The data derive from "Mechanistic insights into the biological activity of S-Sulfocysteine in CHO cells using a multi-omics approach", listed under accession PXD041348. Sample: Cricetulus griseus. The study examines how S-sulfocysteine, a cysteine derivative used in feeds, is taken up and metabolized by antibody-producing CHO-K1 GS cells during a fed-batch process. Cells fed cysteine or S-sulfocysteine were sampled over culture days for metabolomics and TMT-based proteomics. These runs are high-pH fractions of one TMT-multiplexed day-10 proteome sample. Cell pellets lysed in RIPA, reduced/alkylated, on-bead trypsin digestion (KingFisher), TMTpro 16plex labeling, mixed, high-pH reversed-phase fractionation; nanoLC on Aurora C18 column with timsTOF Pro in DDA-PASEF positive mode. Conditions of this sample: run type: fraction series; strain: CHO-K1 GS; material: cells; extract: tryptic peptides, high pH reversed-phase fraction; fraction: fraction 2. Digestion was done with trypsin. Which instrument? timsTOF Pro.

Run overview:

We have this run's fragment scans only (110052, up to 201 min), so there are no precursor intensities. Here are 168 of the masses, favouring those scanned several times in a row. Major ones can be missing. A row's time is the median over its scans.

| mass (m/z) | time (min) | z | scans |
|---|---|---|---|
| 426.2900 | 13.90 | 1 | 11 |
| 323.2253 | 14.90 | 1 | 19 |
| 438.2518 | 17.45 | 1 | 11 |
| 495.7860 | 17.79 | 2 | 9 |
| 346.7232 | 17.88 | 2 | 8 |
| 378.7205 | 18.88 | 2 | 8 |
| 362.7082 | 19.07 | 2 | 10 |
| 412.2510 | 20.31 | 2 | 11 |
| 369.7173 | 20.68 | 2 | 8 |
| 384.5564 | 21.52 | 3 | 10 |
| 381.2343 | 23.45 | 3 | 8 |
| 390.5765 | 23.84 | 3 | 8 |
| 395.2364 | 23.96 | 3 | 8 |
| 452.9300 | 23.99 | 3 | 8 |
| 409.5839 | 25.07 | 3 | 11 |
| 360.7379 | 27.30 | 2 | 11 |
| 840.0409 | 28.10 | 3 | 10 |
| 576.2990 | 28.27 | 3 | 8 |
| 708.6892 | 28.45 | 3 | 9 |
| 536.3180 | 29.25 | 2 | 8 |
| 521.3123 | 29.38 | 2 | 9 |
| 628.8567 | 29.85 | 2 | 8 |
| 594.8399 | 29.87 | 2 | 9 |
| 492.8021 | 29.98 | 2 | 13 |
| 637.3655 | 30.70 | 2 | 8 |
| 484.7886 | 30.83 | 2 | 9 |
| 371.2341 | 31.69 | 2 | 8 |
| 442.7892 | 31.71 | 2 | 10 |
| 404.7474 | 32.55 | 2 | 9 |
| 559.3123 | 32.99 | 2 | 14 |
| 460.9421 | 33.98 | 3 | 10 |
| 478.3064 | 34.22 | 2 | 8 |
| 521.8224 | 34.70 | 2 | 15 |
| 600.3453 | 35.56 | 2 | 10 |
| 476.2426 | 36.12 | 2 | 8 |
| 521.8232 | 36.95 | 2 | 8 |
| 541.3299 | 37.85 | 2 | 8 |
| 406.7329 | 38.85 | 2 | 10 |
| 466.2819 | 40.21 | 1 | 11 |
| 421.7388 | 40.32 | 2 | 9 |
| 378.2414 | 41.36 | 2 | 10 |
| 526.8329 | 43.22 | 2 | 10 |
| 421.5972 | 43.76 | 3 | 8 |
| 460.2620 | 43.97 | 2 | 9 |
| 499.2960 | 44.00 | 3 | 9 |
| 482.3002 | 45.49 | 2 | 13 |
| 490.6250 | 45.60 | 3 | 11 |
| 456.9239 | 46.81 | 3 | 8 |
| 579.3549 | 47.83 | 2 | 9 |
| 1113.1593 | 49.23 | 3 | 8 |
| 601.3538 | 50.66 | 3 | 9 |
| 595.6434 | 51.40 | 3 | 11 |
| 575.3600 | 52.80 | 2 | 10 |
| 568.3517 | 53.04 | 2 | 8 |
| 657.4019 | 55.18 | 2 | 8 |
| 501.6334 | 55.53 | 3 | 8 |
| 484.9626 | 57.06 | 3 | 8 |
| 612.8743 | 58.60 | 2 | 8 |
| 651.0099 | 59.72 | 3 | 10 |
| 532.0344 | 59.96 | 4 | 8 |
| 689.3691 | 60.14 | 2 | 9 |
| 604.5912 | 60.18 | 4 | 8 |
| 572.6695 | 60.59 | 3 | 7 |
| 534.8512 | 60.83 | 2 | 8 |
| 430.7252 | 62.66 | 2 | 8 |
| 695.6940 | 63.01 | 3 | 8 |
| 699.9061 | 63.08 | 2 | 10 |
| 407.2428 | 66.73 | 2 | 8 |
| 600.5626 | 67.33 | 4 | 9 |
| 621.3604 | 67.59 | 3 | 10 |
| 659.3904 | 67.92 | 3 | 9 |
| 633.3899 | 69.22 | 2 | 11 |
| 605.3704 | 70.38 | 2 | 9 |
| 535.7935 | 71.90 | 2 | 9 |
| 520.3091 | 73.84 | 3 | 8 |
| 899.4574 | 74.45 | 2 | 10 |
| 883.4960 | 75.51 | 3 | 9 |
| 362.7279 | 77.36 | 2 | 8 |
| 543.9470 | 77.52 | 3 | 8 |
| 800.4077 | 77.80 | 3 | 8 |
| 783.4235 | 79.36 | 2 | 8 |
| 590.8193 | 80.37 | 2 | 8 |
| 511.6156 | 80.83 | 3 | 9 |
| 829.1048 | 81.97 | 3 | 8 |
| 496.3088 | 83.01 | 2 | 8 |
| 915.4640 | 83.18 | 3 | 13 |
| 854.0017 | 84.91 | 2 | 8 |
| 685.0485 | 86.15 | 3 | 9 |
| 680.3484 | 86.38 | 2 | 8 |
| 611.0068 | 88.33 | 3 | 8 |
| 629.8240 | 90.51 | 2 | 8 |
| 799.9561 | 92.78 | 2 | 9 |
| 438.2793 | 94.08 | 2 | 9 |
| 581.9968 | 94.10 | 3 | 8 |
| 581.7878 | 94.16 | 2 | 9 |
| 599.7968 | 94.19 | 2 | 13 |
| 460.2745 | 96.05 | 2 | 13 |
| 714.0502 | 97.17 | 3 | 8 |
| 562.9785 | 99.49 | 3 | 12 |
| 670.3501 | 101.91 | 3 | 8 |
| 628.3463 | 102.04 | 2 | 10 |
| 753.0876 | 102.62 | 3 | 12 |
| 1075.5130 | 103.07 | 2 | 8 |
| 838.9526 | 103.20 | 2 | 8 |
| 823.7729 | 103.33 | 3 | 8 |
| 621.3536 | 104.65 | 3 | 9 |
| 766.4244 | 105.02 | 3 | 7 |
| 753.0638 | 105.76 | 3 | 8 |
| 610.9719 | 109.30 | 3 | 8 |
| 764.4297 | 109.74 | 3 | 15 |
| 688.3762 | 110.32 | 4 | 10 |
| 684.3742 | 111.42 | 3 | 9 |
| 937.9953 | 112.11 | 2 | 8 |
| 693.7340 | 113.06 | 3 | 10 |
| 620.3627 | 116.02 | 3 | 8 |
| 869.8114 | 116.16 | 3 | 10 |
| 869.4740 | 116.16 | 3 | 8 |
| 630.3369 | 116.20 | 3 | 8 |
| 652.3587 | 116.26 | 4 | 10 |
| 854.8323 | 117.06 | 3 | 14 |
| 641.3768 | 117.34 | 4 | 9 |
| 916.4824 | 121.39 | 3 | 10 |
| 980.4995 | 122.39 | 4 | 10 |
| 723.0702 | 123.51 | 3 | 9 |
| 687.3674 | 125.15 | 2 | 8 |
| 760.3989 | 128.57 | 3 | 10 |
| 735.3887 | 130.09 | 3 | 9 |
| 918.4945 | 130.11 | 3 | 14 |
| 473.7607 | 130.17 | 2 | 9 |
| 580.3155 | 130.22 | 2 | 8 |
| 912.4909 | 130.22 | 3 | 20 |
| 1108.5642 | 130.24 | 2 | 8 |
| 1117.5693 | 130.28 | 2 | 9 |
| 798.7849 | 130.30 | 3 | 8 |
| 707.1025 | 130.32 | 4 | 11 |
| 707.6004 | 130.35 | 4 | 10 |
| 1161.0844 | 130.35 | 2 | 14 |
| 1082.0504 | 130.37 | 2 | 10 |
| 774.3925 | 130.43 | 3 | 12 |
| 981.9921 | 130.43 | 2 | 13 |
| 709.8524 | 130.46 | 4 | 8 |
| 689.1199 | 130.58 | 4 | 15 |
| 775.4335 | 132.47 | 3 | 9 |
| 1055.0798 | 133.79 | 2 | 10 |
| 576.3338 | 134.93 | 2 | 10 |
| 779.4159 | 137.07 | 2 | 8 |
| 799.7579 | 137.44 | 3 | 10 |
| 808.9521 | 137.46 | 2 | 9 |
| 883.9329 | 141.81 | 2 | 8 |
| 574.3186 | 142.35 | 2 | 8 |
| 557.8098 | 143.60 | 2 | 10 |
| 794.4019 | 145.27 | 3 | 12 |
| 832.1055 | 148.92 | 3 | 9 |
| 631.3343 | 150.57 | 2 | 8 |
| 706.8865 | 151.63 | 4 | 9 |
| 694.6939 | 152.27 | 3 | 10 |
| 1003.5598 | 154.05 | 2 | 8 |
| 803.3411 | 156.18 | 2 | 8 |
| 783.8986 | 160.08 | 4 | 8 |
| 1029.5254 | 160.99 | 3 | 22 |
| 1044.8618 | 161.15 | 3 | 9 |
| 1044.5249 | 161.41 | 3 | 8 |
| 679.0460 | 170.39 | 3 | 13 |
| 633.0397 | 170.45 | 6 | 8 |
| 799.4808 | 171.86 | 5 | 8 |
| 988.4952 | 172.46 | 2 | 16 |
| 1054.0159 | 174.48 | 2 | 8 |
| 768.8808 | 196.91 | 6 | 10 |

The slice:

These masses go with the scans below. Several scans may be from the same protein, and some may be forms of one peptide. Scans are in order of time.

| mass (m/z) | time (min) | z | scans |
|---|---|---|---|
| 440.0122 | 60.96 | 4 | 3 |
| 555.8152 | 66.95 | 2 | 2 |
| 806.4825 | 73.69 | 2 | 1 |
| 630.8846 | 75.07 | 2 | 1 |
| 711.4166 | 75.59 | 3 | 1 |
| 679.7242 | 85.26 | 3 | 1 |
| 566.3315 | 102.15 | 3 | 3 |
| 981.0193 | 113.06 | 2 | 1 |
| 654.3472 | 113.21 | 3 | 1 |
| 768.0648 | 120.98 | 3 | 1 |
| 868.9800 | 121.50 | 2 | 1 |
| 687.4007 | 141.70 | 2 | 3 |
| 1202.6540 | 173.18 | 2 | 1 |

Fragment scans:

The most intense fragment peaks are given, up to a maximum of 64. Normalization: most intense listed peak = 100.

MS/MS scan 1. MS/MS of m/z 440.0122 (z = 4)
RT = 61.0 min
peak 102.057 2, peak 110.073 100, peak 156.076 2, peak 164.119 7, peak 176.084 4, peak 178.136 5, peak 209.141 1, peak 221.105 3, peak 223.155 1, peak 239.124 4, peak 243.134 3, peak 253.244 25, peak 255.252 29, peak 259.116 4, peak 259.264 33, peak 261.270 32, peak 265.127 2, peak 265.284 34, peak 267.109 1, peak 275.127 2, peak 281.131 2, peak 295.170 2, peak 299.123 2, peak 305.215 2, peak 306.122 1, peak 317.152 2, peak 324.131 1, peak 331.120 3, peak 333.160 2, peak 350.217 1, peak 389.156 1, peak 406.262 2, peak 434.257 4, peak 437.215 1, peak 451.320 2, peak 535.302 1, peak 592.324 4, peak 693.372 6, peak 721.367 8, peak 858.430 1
Annotated peaks: 451.320 -> y1+ +K[TMTpro], 434.257 -> b1+ +[TMTpro]-E, 535.302 -> b2+ +T, 592.324 -> b3+ +G, 721.367 -> b4+ +E, 858.430 -> b5+ +H, 406.262 -> a1+, 693.372 -> a4+, 306.122 -> internal-GEH-H2O, 324.131 -> internal-GEH, 350.217 -> internal-HLV, 437.215 -> internal-GEHL, 110.073 -> imm. H, 305.215 -> intact tag
Rank 1: [TMTpro]-ETGEHLVHVK[TMTpro]
ID confidence: very high, 99%
Source protein: Filamin, alpha (Flna, A0A8C2LZW1)

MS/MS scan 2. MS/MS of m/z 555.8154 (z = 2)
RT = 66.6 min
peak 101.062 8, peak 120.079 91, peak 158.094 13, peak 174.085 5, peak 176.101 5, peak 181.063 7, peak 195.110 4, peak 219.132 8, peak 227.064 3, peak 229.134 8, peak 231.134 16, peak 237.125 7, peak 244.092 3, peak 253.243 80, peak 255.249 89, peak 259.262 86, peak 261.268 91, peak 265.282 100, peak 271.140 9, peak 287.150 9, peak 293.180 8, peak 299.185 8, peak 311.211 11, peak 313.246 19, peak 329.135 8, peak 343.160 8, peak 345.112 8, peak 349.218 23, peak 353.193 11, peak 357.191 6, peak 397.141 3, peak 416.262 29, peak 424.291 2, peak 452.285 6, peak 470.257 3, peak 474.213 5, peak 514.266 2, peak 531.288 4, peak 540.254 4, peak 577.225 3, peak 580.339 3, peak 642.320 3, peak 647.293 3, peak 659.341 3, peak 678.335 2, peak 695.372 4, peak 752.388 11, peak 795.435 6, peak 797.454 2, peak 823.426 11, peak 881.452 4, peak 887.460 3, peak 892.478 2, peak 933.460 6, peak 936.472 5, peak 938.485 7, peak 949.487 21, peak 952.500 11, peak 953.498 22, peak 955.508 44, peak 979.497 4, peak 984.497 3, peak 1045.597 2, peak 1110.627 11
Annotated peaks: 416.262 -> y4+, 531.288 -> y5+ +D, 659.341 -> y6+ +Q, 452.285 -> b1+ +[TMTpro]-F, 580.339 -> b2+ +Q, 695.372 -> b3+ +D, 752.388 -> b4+ +G, 823.426 -> b5+ +A, 158.094 -> y1-NH3+, 514.266 -> y5-NH3+, 642.320 -> y6-NH3+, 678.335 -> b3-NH3+, 424.291 -> a1+, 795.435 -> a5+, 1110.627 -> precursor+, 120.079 -> imm. F
Rank 1: [TMTpro]-FQDGAIR
ID confidence: very high, 98%
Source protein: Nucleolar protein 6 (Nol6, A0A8C2MS37)

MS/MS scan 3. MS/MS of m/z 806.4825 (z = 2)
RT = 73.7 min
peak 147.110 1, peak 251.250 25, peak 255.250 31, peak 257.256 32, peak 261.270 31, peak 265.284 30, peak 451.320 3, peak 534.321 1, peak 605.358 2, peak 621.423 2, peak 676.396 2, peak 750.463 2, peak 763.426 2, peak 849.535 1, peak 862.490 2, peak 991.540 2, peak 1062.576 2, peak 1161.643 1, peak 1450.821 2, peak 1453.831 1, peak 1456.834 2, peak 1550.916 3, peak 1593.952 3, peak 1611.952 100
Annotated peaks: 451.320 -> y1+ +K[TMTpro], 621.423 -> y3+ +AV, 750.463 -> y4+ +E, 849.535 -> y5+ +V, 534.321 -> b2+ +[TMTpro]-TQ, 605.358 -> b3+ +A, 676.396 -> b4+ +A, 763.426 -> b5+ +S, 862.490 -> b6+ +V, 991.540 -> b7+ +E, 1062.576 -> b8+ +A, 1161.643 -> b9+ +V, 1611.952 -> precursor+
Rank 1: [TMTpro]-TQAASVEAVK[TMTpro]
ID confidence: high, 90%
Source protein: DNA polymerase delta subunit 2 (Pold2, A0A9J7EZU6)

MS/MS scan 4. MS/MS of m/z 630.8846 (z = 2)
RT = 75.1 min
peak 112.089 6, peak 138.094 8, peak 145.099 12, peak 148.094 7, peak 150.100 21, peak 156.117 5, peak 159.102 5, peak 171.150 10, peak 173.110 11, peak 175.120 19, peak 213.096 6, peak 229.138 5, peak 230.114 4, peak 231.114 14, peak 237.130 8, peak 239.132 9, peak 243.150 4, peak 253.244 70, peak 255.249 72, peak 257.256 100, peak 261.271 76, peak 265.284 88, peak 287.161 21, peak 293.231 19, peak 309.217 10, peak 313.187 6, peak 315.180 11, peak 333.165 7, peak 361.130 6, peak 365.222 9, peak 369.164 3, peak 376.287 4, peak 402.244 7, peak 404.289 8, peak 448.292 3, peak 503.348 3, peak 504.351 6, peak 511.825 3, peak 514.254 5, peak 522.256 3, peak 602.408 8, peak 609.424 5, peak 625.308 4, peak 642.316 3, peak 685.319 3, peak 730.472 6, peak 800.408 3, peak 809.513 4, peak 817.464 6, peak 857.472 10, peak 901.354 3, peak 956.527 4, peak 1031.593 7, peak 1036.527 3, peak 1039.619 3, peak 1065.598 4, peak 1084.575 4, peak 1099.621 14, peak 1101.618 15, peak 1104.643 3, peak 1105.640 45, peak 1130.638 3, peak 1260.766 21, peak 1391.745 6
Annotated peaks: 175.120 -> y1+ +R, 402.244 -> y3+ +NL, 857.472 -> y7+, 404.289 -> b1+ +[TMTpro]-V, 503.348 -> b2+ +V, 602.408 -> b3+ +V, 730.472 -> b4+ +Q, 514.254 -> y4-NH3+, 642.316 -> y5-NH3+, 956.527 -> b6-NH3+, 376.287 -> a1+
Rank 1: [TMTpro]-VVVQENLR
ID confidence: high, 90%
Source protein: Purine nucleoside phosphorylase LACC1 (Lacc1, G3H846)

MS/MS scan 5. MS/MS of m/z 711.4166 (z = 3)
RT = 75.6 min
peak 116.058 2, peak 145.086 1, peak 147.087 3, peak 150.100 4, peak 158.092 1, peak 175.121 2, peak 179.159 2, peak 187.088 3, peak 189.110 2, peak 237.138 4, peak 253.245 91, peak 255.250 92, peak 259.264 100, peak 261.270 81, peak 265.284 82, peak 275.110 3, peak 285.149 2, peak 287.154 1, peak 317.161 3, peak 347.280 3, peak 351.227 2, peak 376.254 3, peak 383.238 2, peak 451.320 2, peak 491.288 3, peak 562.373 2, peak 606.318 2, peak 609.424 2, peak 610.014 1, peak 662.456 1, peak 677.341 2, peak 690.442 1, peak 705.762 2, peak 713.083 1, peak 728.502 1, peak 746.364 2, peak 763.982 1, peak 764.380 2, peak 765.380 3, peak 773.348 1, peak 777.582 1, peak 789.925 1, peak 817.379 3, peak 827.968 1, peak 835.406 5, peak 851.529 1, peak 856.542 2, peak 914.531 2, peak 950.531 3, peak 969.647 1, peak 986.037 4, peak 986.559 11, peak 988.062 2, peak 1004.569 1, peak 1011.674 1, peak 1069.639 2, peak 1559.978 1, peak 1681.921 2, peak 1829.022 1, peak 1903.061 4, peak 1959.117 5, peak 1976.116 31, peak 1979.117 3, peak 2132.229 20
Annotated peaks: 451.320 -> y1+ +K[TMTpro], 763.982 -> y9++, 376.254 -> b1+ +[TMTpro]-A, 491.288 -> b2+ +D, 677.341 -> b4+ +DA, 764.380 -> b5+ +S, 835.406 -> b6+ +A, 1681.921 -> b11+, 746.364 -> b5-H2O+
Rank 1: [TMTpro]-ADDASAATIEK[TMTpro]K[TMTpro]
ID confidence: high, 90%
Source protein: WW domain-binding protein 11 (Wbp11, A0A061HVU3)

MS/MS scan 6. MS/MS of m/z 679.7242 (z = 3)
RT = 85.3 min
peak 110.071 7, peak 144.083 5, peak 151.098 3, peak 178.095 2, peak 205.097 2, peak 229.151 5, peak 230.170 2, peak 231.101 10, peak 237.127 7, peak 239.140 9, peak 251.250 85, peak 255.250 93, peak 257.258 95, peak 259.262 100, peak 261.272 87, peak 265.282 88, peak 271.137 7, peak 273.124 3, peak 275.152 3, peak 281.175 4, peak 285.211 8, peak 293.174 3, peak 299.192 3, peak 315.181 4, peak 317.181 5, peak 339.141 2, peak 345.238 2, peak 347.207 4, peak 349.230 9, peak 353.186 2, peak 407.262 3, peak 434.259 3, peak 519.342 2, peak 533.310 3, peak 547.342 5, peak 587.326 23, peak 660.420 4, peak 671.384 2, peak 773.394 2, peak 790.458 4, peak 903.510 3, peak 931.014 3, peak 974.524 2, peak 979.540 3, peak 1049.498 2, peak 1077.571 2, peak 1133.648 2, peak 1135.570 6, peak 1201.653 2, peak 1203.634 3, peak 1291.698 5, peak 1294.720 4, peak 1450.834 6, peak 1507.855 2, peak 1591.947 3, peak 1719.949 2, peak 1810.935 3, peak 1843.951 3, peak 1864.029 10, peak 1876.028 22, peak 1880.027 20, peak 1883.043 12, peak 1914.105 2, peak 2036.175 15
Annotated peaks: 587.326 -> y5+, 434.259 -> b1+ +[TMTpro]-E, 547.342 -> b2+ +I, 660.420 -> b3+ +L, 903.510 -> b5+ +QD, 1450.834 -> b7+ +K[TMTpro]D, 1507.855 -> b8+ +G, 519.342 -> a2+
Rank 1: [TMTpro]-EILQDK[TMTpro]DGLNQR
ID confidence: high, 90%
Source protein: Nucleolar protein 6 (Nol6, A0A8C2MS37)

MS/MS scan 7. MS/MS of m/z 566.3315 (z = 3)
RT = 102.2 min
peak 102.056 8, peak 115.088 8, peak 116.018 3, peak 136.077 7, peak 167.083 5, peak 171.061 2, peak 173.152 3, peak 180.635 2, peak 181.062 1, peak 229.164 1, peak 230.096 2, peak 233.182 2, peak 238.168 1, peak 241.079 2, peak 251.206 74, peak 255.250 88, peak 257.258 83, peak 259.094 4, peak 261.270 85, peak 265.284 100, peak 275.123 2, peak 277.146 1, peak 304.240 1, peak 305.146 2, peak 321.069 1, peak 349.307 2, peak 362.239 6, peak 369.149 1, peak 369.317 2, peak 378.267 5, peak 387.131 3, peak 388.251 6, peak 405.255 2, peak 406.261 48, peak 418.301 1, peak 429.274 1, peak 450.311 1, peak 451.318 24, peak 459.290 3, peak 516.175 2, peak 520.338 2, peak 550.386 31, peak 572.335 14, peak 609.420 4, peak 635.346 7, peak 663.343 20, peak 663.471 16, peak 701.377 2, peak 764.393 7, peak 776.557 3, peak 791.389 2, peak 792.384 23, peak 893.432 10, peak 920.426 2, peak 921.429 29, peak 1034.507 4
Annotated peaks: 451.318 -> y1+ +K[TMTpro], 550.386 -> y2+ +V, 663.471 -> y3+ +L, 776.557 -> y4+ +I, 406.261 -> b1+ +[TMTpro]-T, 663.343 -> b3+ +PC[Carbamidomethyl], 792.384 -> b4+ +E, 921.429 -> b5+ +E, 1034.507 -> b6+ +I, 378.267 -> a1+, 635.346 -> a3+, 764.393 -> a4+, 893.432 -> a5+, 387.131 -> internal-PC[Carbamidomethyl]E, 516.175 -> internal-PC[Carbamidomethyl]EE, 102.056 -> imm. E
Rank 1: [TMTpro]-TPC[Carbamidomethyl]EEILVK[TMTpro]
ID confidence: very high, 99%
Source protein: Filamin, alpha (Flna, A0A8C2LZW1)

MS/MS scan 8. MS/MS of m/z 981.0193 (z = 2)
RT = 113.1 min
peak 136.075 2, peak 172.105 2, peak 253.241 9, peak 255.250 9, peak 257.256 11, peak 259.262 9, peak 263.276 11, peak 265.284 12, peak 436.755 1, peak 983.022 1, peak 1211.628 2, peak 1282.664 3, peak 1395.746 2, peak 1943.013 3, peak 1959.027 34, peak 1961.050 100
Annotated peaks: -
Rank 1: [TMTpro]-DLC[Carbamidomethyl]FVGQDVDGK[TMTpro]
ID confidence: low, 60%
Also possible: other (low, 40%)
Source protein: CTP synthase (Ctps2, A0A8C2MNL1), if the peptide is right

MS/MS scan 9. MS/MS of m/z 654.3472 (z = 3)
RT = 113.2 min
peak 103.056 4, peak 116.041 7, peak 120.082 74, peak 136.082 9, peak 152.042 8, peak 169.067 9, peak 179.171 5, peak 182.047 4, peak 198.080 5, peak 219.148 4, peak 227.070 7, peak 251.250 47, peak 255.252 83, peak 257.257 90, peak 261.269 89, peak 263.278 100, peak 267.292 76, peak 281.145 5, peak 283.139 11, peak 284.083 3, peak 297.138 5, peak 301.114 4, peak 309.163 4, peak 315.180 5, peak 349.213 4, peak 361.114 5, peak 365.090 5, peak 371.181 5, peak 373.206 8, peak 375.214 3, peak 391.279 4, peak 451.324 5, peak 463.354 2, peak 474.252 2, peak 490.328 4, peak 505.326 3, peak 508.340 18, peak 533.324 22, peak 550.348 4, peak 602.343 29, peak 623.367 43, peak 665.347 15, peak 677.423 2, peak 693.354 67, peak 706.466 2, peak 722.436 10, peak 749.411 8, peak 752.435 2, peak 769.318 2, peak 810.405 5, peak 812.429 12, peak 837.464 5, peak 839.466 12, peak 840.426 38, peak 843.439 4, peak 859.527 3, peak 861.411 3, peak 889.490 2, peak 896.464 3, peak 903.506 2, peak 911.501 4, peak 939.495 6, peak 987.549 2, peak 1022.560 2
Annotated peaks: 451.324 -> y1+ +K[TMTpro], 508.340 -> y2+ +G, 623.367 -> y3+ +D, 722.436 -> y4+ +V, 837.464 -> y5+ +D, 533.324 -> b2+ +[TMTpro]-DL, 693.354 -> b3+ +C[Carbamidomethyl], 840.426 -> b4+ +F, 939.495 -> b5+ +V, 490.328 -> y2-H2O+, 474.252 -> y6-H2O++, 505.326 -> a2+, 812.429 -> a4+, 911.501 -> a5+, 301.114 -> internal-GQD, 120.082 -> imm. F
Rank 1: [TMTpro]-DLC[Carbamidomethyl]FVGQDVDGK[TMTpro]
ID confidence: very high, 99%
Source protein: CTP synthase (Ctps2, A0A8C2MNL1)

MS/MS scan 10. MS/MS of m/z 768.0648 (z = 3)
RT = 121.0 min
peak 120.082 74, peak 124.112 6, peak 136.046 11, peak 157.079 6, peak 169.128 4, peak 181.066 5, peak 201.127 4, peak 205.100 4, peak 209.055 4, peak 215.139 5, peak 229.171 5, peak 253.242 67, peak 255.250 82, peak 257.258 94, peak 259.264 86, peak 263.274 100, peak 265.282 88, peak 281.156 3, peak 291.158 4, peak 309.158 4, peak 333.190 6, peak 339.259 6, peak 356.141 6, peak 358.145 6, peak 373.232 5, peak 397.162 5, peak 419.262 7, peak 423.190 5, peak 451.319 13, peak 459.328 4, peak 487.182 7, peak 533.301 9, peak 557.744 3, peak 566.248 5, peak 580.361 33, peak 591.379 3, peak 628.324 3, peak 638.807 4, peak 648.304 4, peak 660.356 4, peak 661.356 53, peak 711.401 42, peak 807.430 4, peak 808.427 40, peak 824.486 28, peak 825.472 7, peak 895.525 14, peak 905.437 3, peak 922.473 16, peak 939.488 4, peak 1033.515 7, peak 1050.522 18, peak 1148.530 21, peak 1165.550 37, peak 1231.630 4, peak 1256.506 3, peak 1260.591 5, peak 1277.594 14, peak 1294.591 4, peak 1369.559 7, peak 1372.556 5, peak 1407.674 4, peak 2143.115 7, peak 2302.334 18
Annotated peaks: 451.319 -> y1+ +K[TMTpro], 580.361 -> y2+ +E, 711.401 -> y3+ +M, 824.486 -> y4+ +L, 895.525 -> y5+ +A, 419.262 -> b1+ +[TMTpro]-N, 533.301 -> b2+ +N, 661.356 -> b3+ +Q, 808.427 -> b4+ +F, 922.473 -> b5+ +N, 1050.522 -> b6+ +Q, 1165.550 -> b7+ +D, 1294.591 -> b8+ +E, 1407.674 -> b9+ +L, 905.437 -> b5-NH3+, 1033.515 -> b6-NH3+, 1148.530 -> b7-NH3+, 120.082 -> imm. F
Rank 1: [TMTpro]-NNQFNQDELALMEK[TMTpro]
ID confidence: high, 90%
Source protein: Tumor necrosis factor alpha-induced protein 8 (Tnfaip8, A0A3L7I6D8)

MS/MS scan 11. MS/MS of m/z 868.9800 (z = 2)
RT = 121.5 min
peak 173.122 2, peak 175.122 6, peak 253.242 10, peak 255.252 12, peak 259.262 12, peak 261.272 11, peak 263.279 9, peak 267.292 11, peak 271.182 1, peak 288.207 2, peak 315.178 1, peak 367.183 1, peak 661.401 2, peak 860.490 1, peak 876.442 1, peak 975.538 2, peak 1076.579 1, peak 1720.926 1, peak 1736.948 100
Annotated peaks: 175.122 -> y1+ +R, 288.207 -> y2+ +I, 876.442 -> y7+, 1076.579 -> y9+ +SL, 975.538 -> b6+, 271.182 -> y2-NH3+, 1736.948 -> precursor+
Rank 1: [TMTpro]-QLDSLNPYVDIR
ID confidence: high, 90%
Source protein: Purine nucleoside phosphorylase LACC1 (Lacc1, G3H846)

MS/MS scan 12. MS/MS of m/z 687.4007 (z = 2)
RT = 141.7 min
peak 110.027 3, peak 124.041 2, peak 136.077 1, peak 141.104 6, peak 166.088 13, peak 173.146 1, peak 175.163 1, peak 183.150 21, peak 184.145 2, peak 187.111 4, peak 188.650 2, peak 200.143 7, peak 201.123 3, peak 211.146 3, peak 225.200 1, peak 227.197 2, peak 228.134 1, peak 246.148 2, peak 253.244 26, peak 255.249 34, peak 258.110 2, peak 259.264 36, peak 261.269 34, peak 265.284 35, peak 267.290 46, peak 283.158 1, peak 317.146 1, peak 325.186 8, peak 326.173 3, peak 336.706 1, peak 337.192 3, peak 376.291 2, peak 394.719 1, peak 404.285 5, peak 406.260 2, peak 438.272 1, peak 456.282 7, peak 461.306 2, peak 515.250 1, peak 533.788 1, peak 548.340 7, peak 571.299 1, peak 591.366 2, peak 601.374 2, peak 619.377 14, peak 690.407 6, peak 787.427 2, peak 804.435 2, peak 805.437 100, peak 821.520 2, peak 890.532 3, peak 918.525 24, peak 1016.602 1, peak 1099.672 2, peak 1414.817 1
Annotated peaks: 246.148 -> y2+ +NI, 456.282 -> y4+ +PI, 404.285 -> b1+ +[TMTpro]-V, 461.306 -> b2+ +G, 548.340 -> b3+ +S, 619.377 -> b4+ +A, 690.407 -> b5+ +A, 805.437 -> b6+ +D, 918.525 -> b7+ +I, 228.134 -> y2-H2O+, 438.272 -> y4-H2O+, 601.374 -> b4-H2O+, 787.427 -> b6-H2O+, 376.291 -> a1+, 890.532 -> a7+, 258.110 -> internal-AAD, 325.186 -> internal-PIN, 326.173 -> internal-DIP
Rank 1: [TMTpro]-VGSAADIPINI
ID confidence: very high, 99%
Source protein: Filamin, alpha (Flna, A0A8C2LZW1)

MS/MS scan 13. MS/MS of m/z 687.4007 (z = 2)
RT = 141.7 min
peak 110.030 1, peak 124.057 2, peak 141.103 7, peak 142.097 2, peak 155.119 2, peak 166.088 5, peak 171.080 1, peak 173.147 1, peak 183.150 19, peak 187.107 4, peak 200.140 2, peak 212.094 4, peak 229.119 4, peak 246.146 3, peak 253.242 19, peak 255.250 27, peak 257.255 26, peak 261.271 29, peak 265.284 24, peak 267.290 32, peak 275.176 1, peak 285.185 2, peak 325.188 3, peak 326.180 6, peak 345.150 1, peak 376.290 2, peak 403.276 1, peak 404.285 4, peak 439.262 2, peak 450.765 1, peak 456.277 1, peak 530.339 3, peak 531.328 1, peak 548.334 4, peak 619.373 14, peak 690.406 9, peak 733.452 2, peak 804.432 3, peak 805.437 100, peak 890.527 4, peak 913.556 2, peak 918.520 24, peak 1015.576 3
Same precursor as scan 12 and at about the same time. Shared peaks include scan 12's b1+, b3+, b4+, b5+, b6+, b7+, y2+ and y4+.
Annotated peaks: 246.146 -> y2+ +NI, 456.277 -> y4+ +PI, 404.285 -> b1+ +[TMTpro]-V, 548.334 -> b3+ +GS, 619.373 -> b4+ +A, 690.406 -> b5+ +A, 805.437 -> b6+ +D, 918.520 -> b7+ +I, 1015.576 -> b8+ +P, 229.119 -> y2-NH3+, 439.262 -> y4-NH3+, 376.290 -> a1+, 890.527 -> a7+, 325.188 -> internal-PIN
Rank 1: [TMTpro]-VGSAADIPINI
ID confidence: very high, 99%
Source protein: Filamin, alpha (Flna, A0A8C2LZW1)

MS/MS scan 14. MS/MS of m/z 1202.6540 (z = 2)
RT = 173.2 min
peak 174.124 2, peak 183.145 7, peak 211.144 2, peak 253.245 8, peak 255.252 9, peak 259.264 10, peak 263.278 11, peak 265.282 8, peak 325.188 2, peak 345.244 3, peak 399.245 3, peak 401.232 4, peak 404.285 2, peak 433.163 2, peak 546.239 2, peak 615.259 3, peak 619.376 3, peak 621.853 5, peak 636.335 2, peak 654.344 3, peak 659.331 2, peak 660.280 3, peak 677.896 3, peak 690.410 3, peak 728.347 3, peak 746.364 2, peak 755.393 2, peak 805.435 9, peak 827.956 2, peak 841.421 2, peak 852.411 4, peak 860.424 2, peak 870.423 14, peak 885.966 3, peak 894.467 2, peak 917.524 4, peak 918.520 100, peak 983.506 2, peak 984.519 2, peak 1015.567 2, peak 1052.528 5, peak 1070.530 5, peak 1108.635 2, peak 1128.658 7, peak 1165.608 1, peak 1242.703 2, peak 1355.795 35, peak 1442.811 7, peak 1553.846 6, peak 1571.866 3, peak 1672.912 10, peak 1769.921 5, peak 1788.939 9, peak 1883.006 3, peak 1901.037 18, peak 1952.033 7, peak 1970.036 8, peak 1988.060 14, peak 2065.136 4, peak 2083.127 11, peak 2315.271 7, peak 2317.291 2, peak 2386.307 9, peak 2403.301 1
Against scan 12, this peptide measures about 1030.51 Da heavier. Recurring here: scan 12's b1+, b4+, b5+, b6+ and b7+.
Annotated peaks: 404.285 -> b1+ +[TMTpro]-V, 619.376 -> b4+ +GSA, 690.410 -> b5+ +A, 805.435 -> b6+ +D, 918.520 -> b7+ +I, 1015.567 -> b8+ +P, 1128.658 -> b9+ +I, 1242.703 -> b10+ +N, 1355.795 -> b11+ +I, 1442.811 -> b12+ +S, 1571.866 -> b13+ +E, 1672.912 -> b14+ +T, 1901.037 -> b16+ +DL, 1988.060 -> b17+ +S, 2315.271 -> b20+ +LLT, 1553.846 -> b13-H2O+, 1769.921 -> b15-H2O+, 1883.006 -> b16-H2O+, 1970.036 -> b17-H2O+, 2083.127 -> b18-H2O+, 211.144 -> internal-IP, 325.188 -> internal-PIN, 654.344 -> internal-PINISE
Rank 1: [TMTpro]-VGSAADIPINISETDLSLLTA
ID confidence: very high, 99%
Source protein: Filamin, alpha (Flna, A0A8C2LZW1)

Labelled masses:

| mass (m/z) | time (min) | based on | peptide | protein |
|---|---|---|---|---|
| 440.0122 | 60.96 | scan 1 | [TMTpro]-ETGEHLVHVK[TMTpro] | Flna |
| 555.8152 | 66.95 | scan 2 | [TMTpro]-FQDGAIR | Nol6 |
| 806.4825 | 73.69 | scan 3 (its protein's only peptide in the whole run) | [TMTpro]-TQAASVEAVK[TMTpro] | Pold2 (rests on one peptide) |
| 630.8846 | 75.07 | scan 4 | [TMTpro]-VVVQENLR | Lacc1 |
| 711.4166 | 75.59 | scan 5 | [TMTpro]-ADDASAATIEK[TMTpro]K[TMTpro] | Wbp11 |
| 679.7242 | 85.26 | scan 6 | [TMTpro]-EILQDK[TMTpro]DGLNQR | Nol6 |
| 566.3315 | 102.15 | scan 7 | [TMTpro]-TPC[Carbamidomethyl]EEILVK[TMTpro] | Flna |
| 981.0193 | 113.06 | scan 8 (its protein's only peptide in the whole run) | [TMTpro]-DLC[Carbamidomethyl]FVGQDVDGK[TMTpro] (uncertain) | Ctps2, if the peptide is right (rests on one peptide) |
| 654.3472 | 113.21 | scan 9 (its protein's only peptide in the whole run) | [TMTpro]-DLC[Carbamidomethyl]FVGQDVDGK[TMTpro] | Ctps2 (rests on one peptide) |
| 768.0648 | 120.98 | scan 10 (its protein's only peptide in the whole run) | [TMTpro]-NNQFNQDELALMEK[TMTpro] | Tnfaip8 (rests on one peptide) |
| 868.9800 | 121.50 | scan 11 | [TMTpro]-QLDSLNPYVDIR | Lacc1 |
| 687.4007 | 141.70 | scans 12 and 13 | [TMTpro]-VGSAADIPINI | Flna |
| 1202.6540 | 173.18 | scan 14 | [TMTpro]-VGSAADIPINISETDLSLLTA | Flna |

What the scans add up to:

- Scans 1, 7, 12, 13 and 14: 4 peptides of Filamin, alpha (Flna, A0A8C2LZW1). These scans cover residues 1965-1985, 2015-2024 and 2599-2607 of its 2647 residues.
- Scans 2 and 6: 2 peptides of Nucleolar protein 6 (Nol6, A0A8C2MS37). These scans cover residues 182-193 and 587-593 of its 1141 residues.
- Scans 4 and 11: 2 peptides of Purine nucleoside phosphorylase LACC1 (Lacc1, G3H846). These scans cover residues 220-227 and 360-371 of its 427 residues.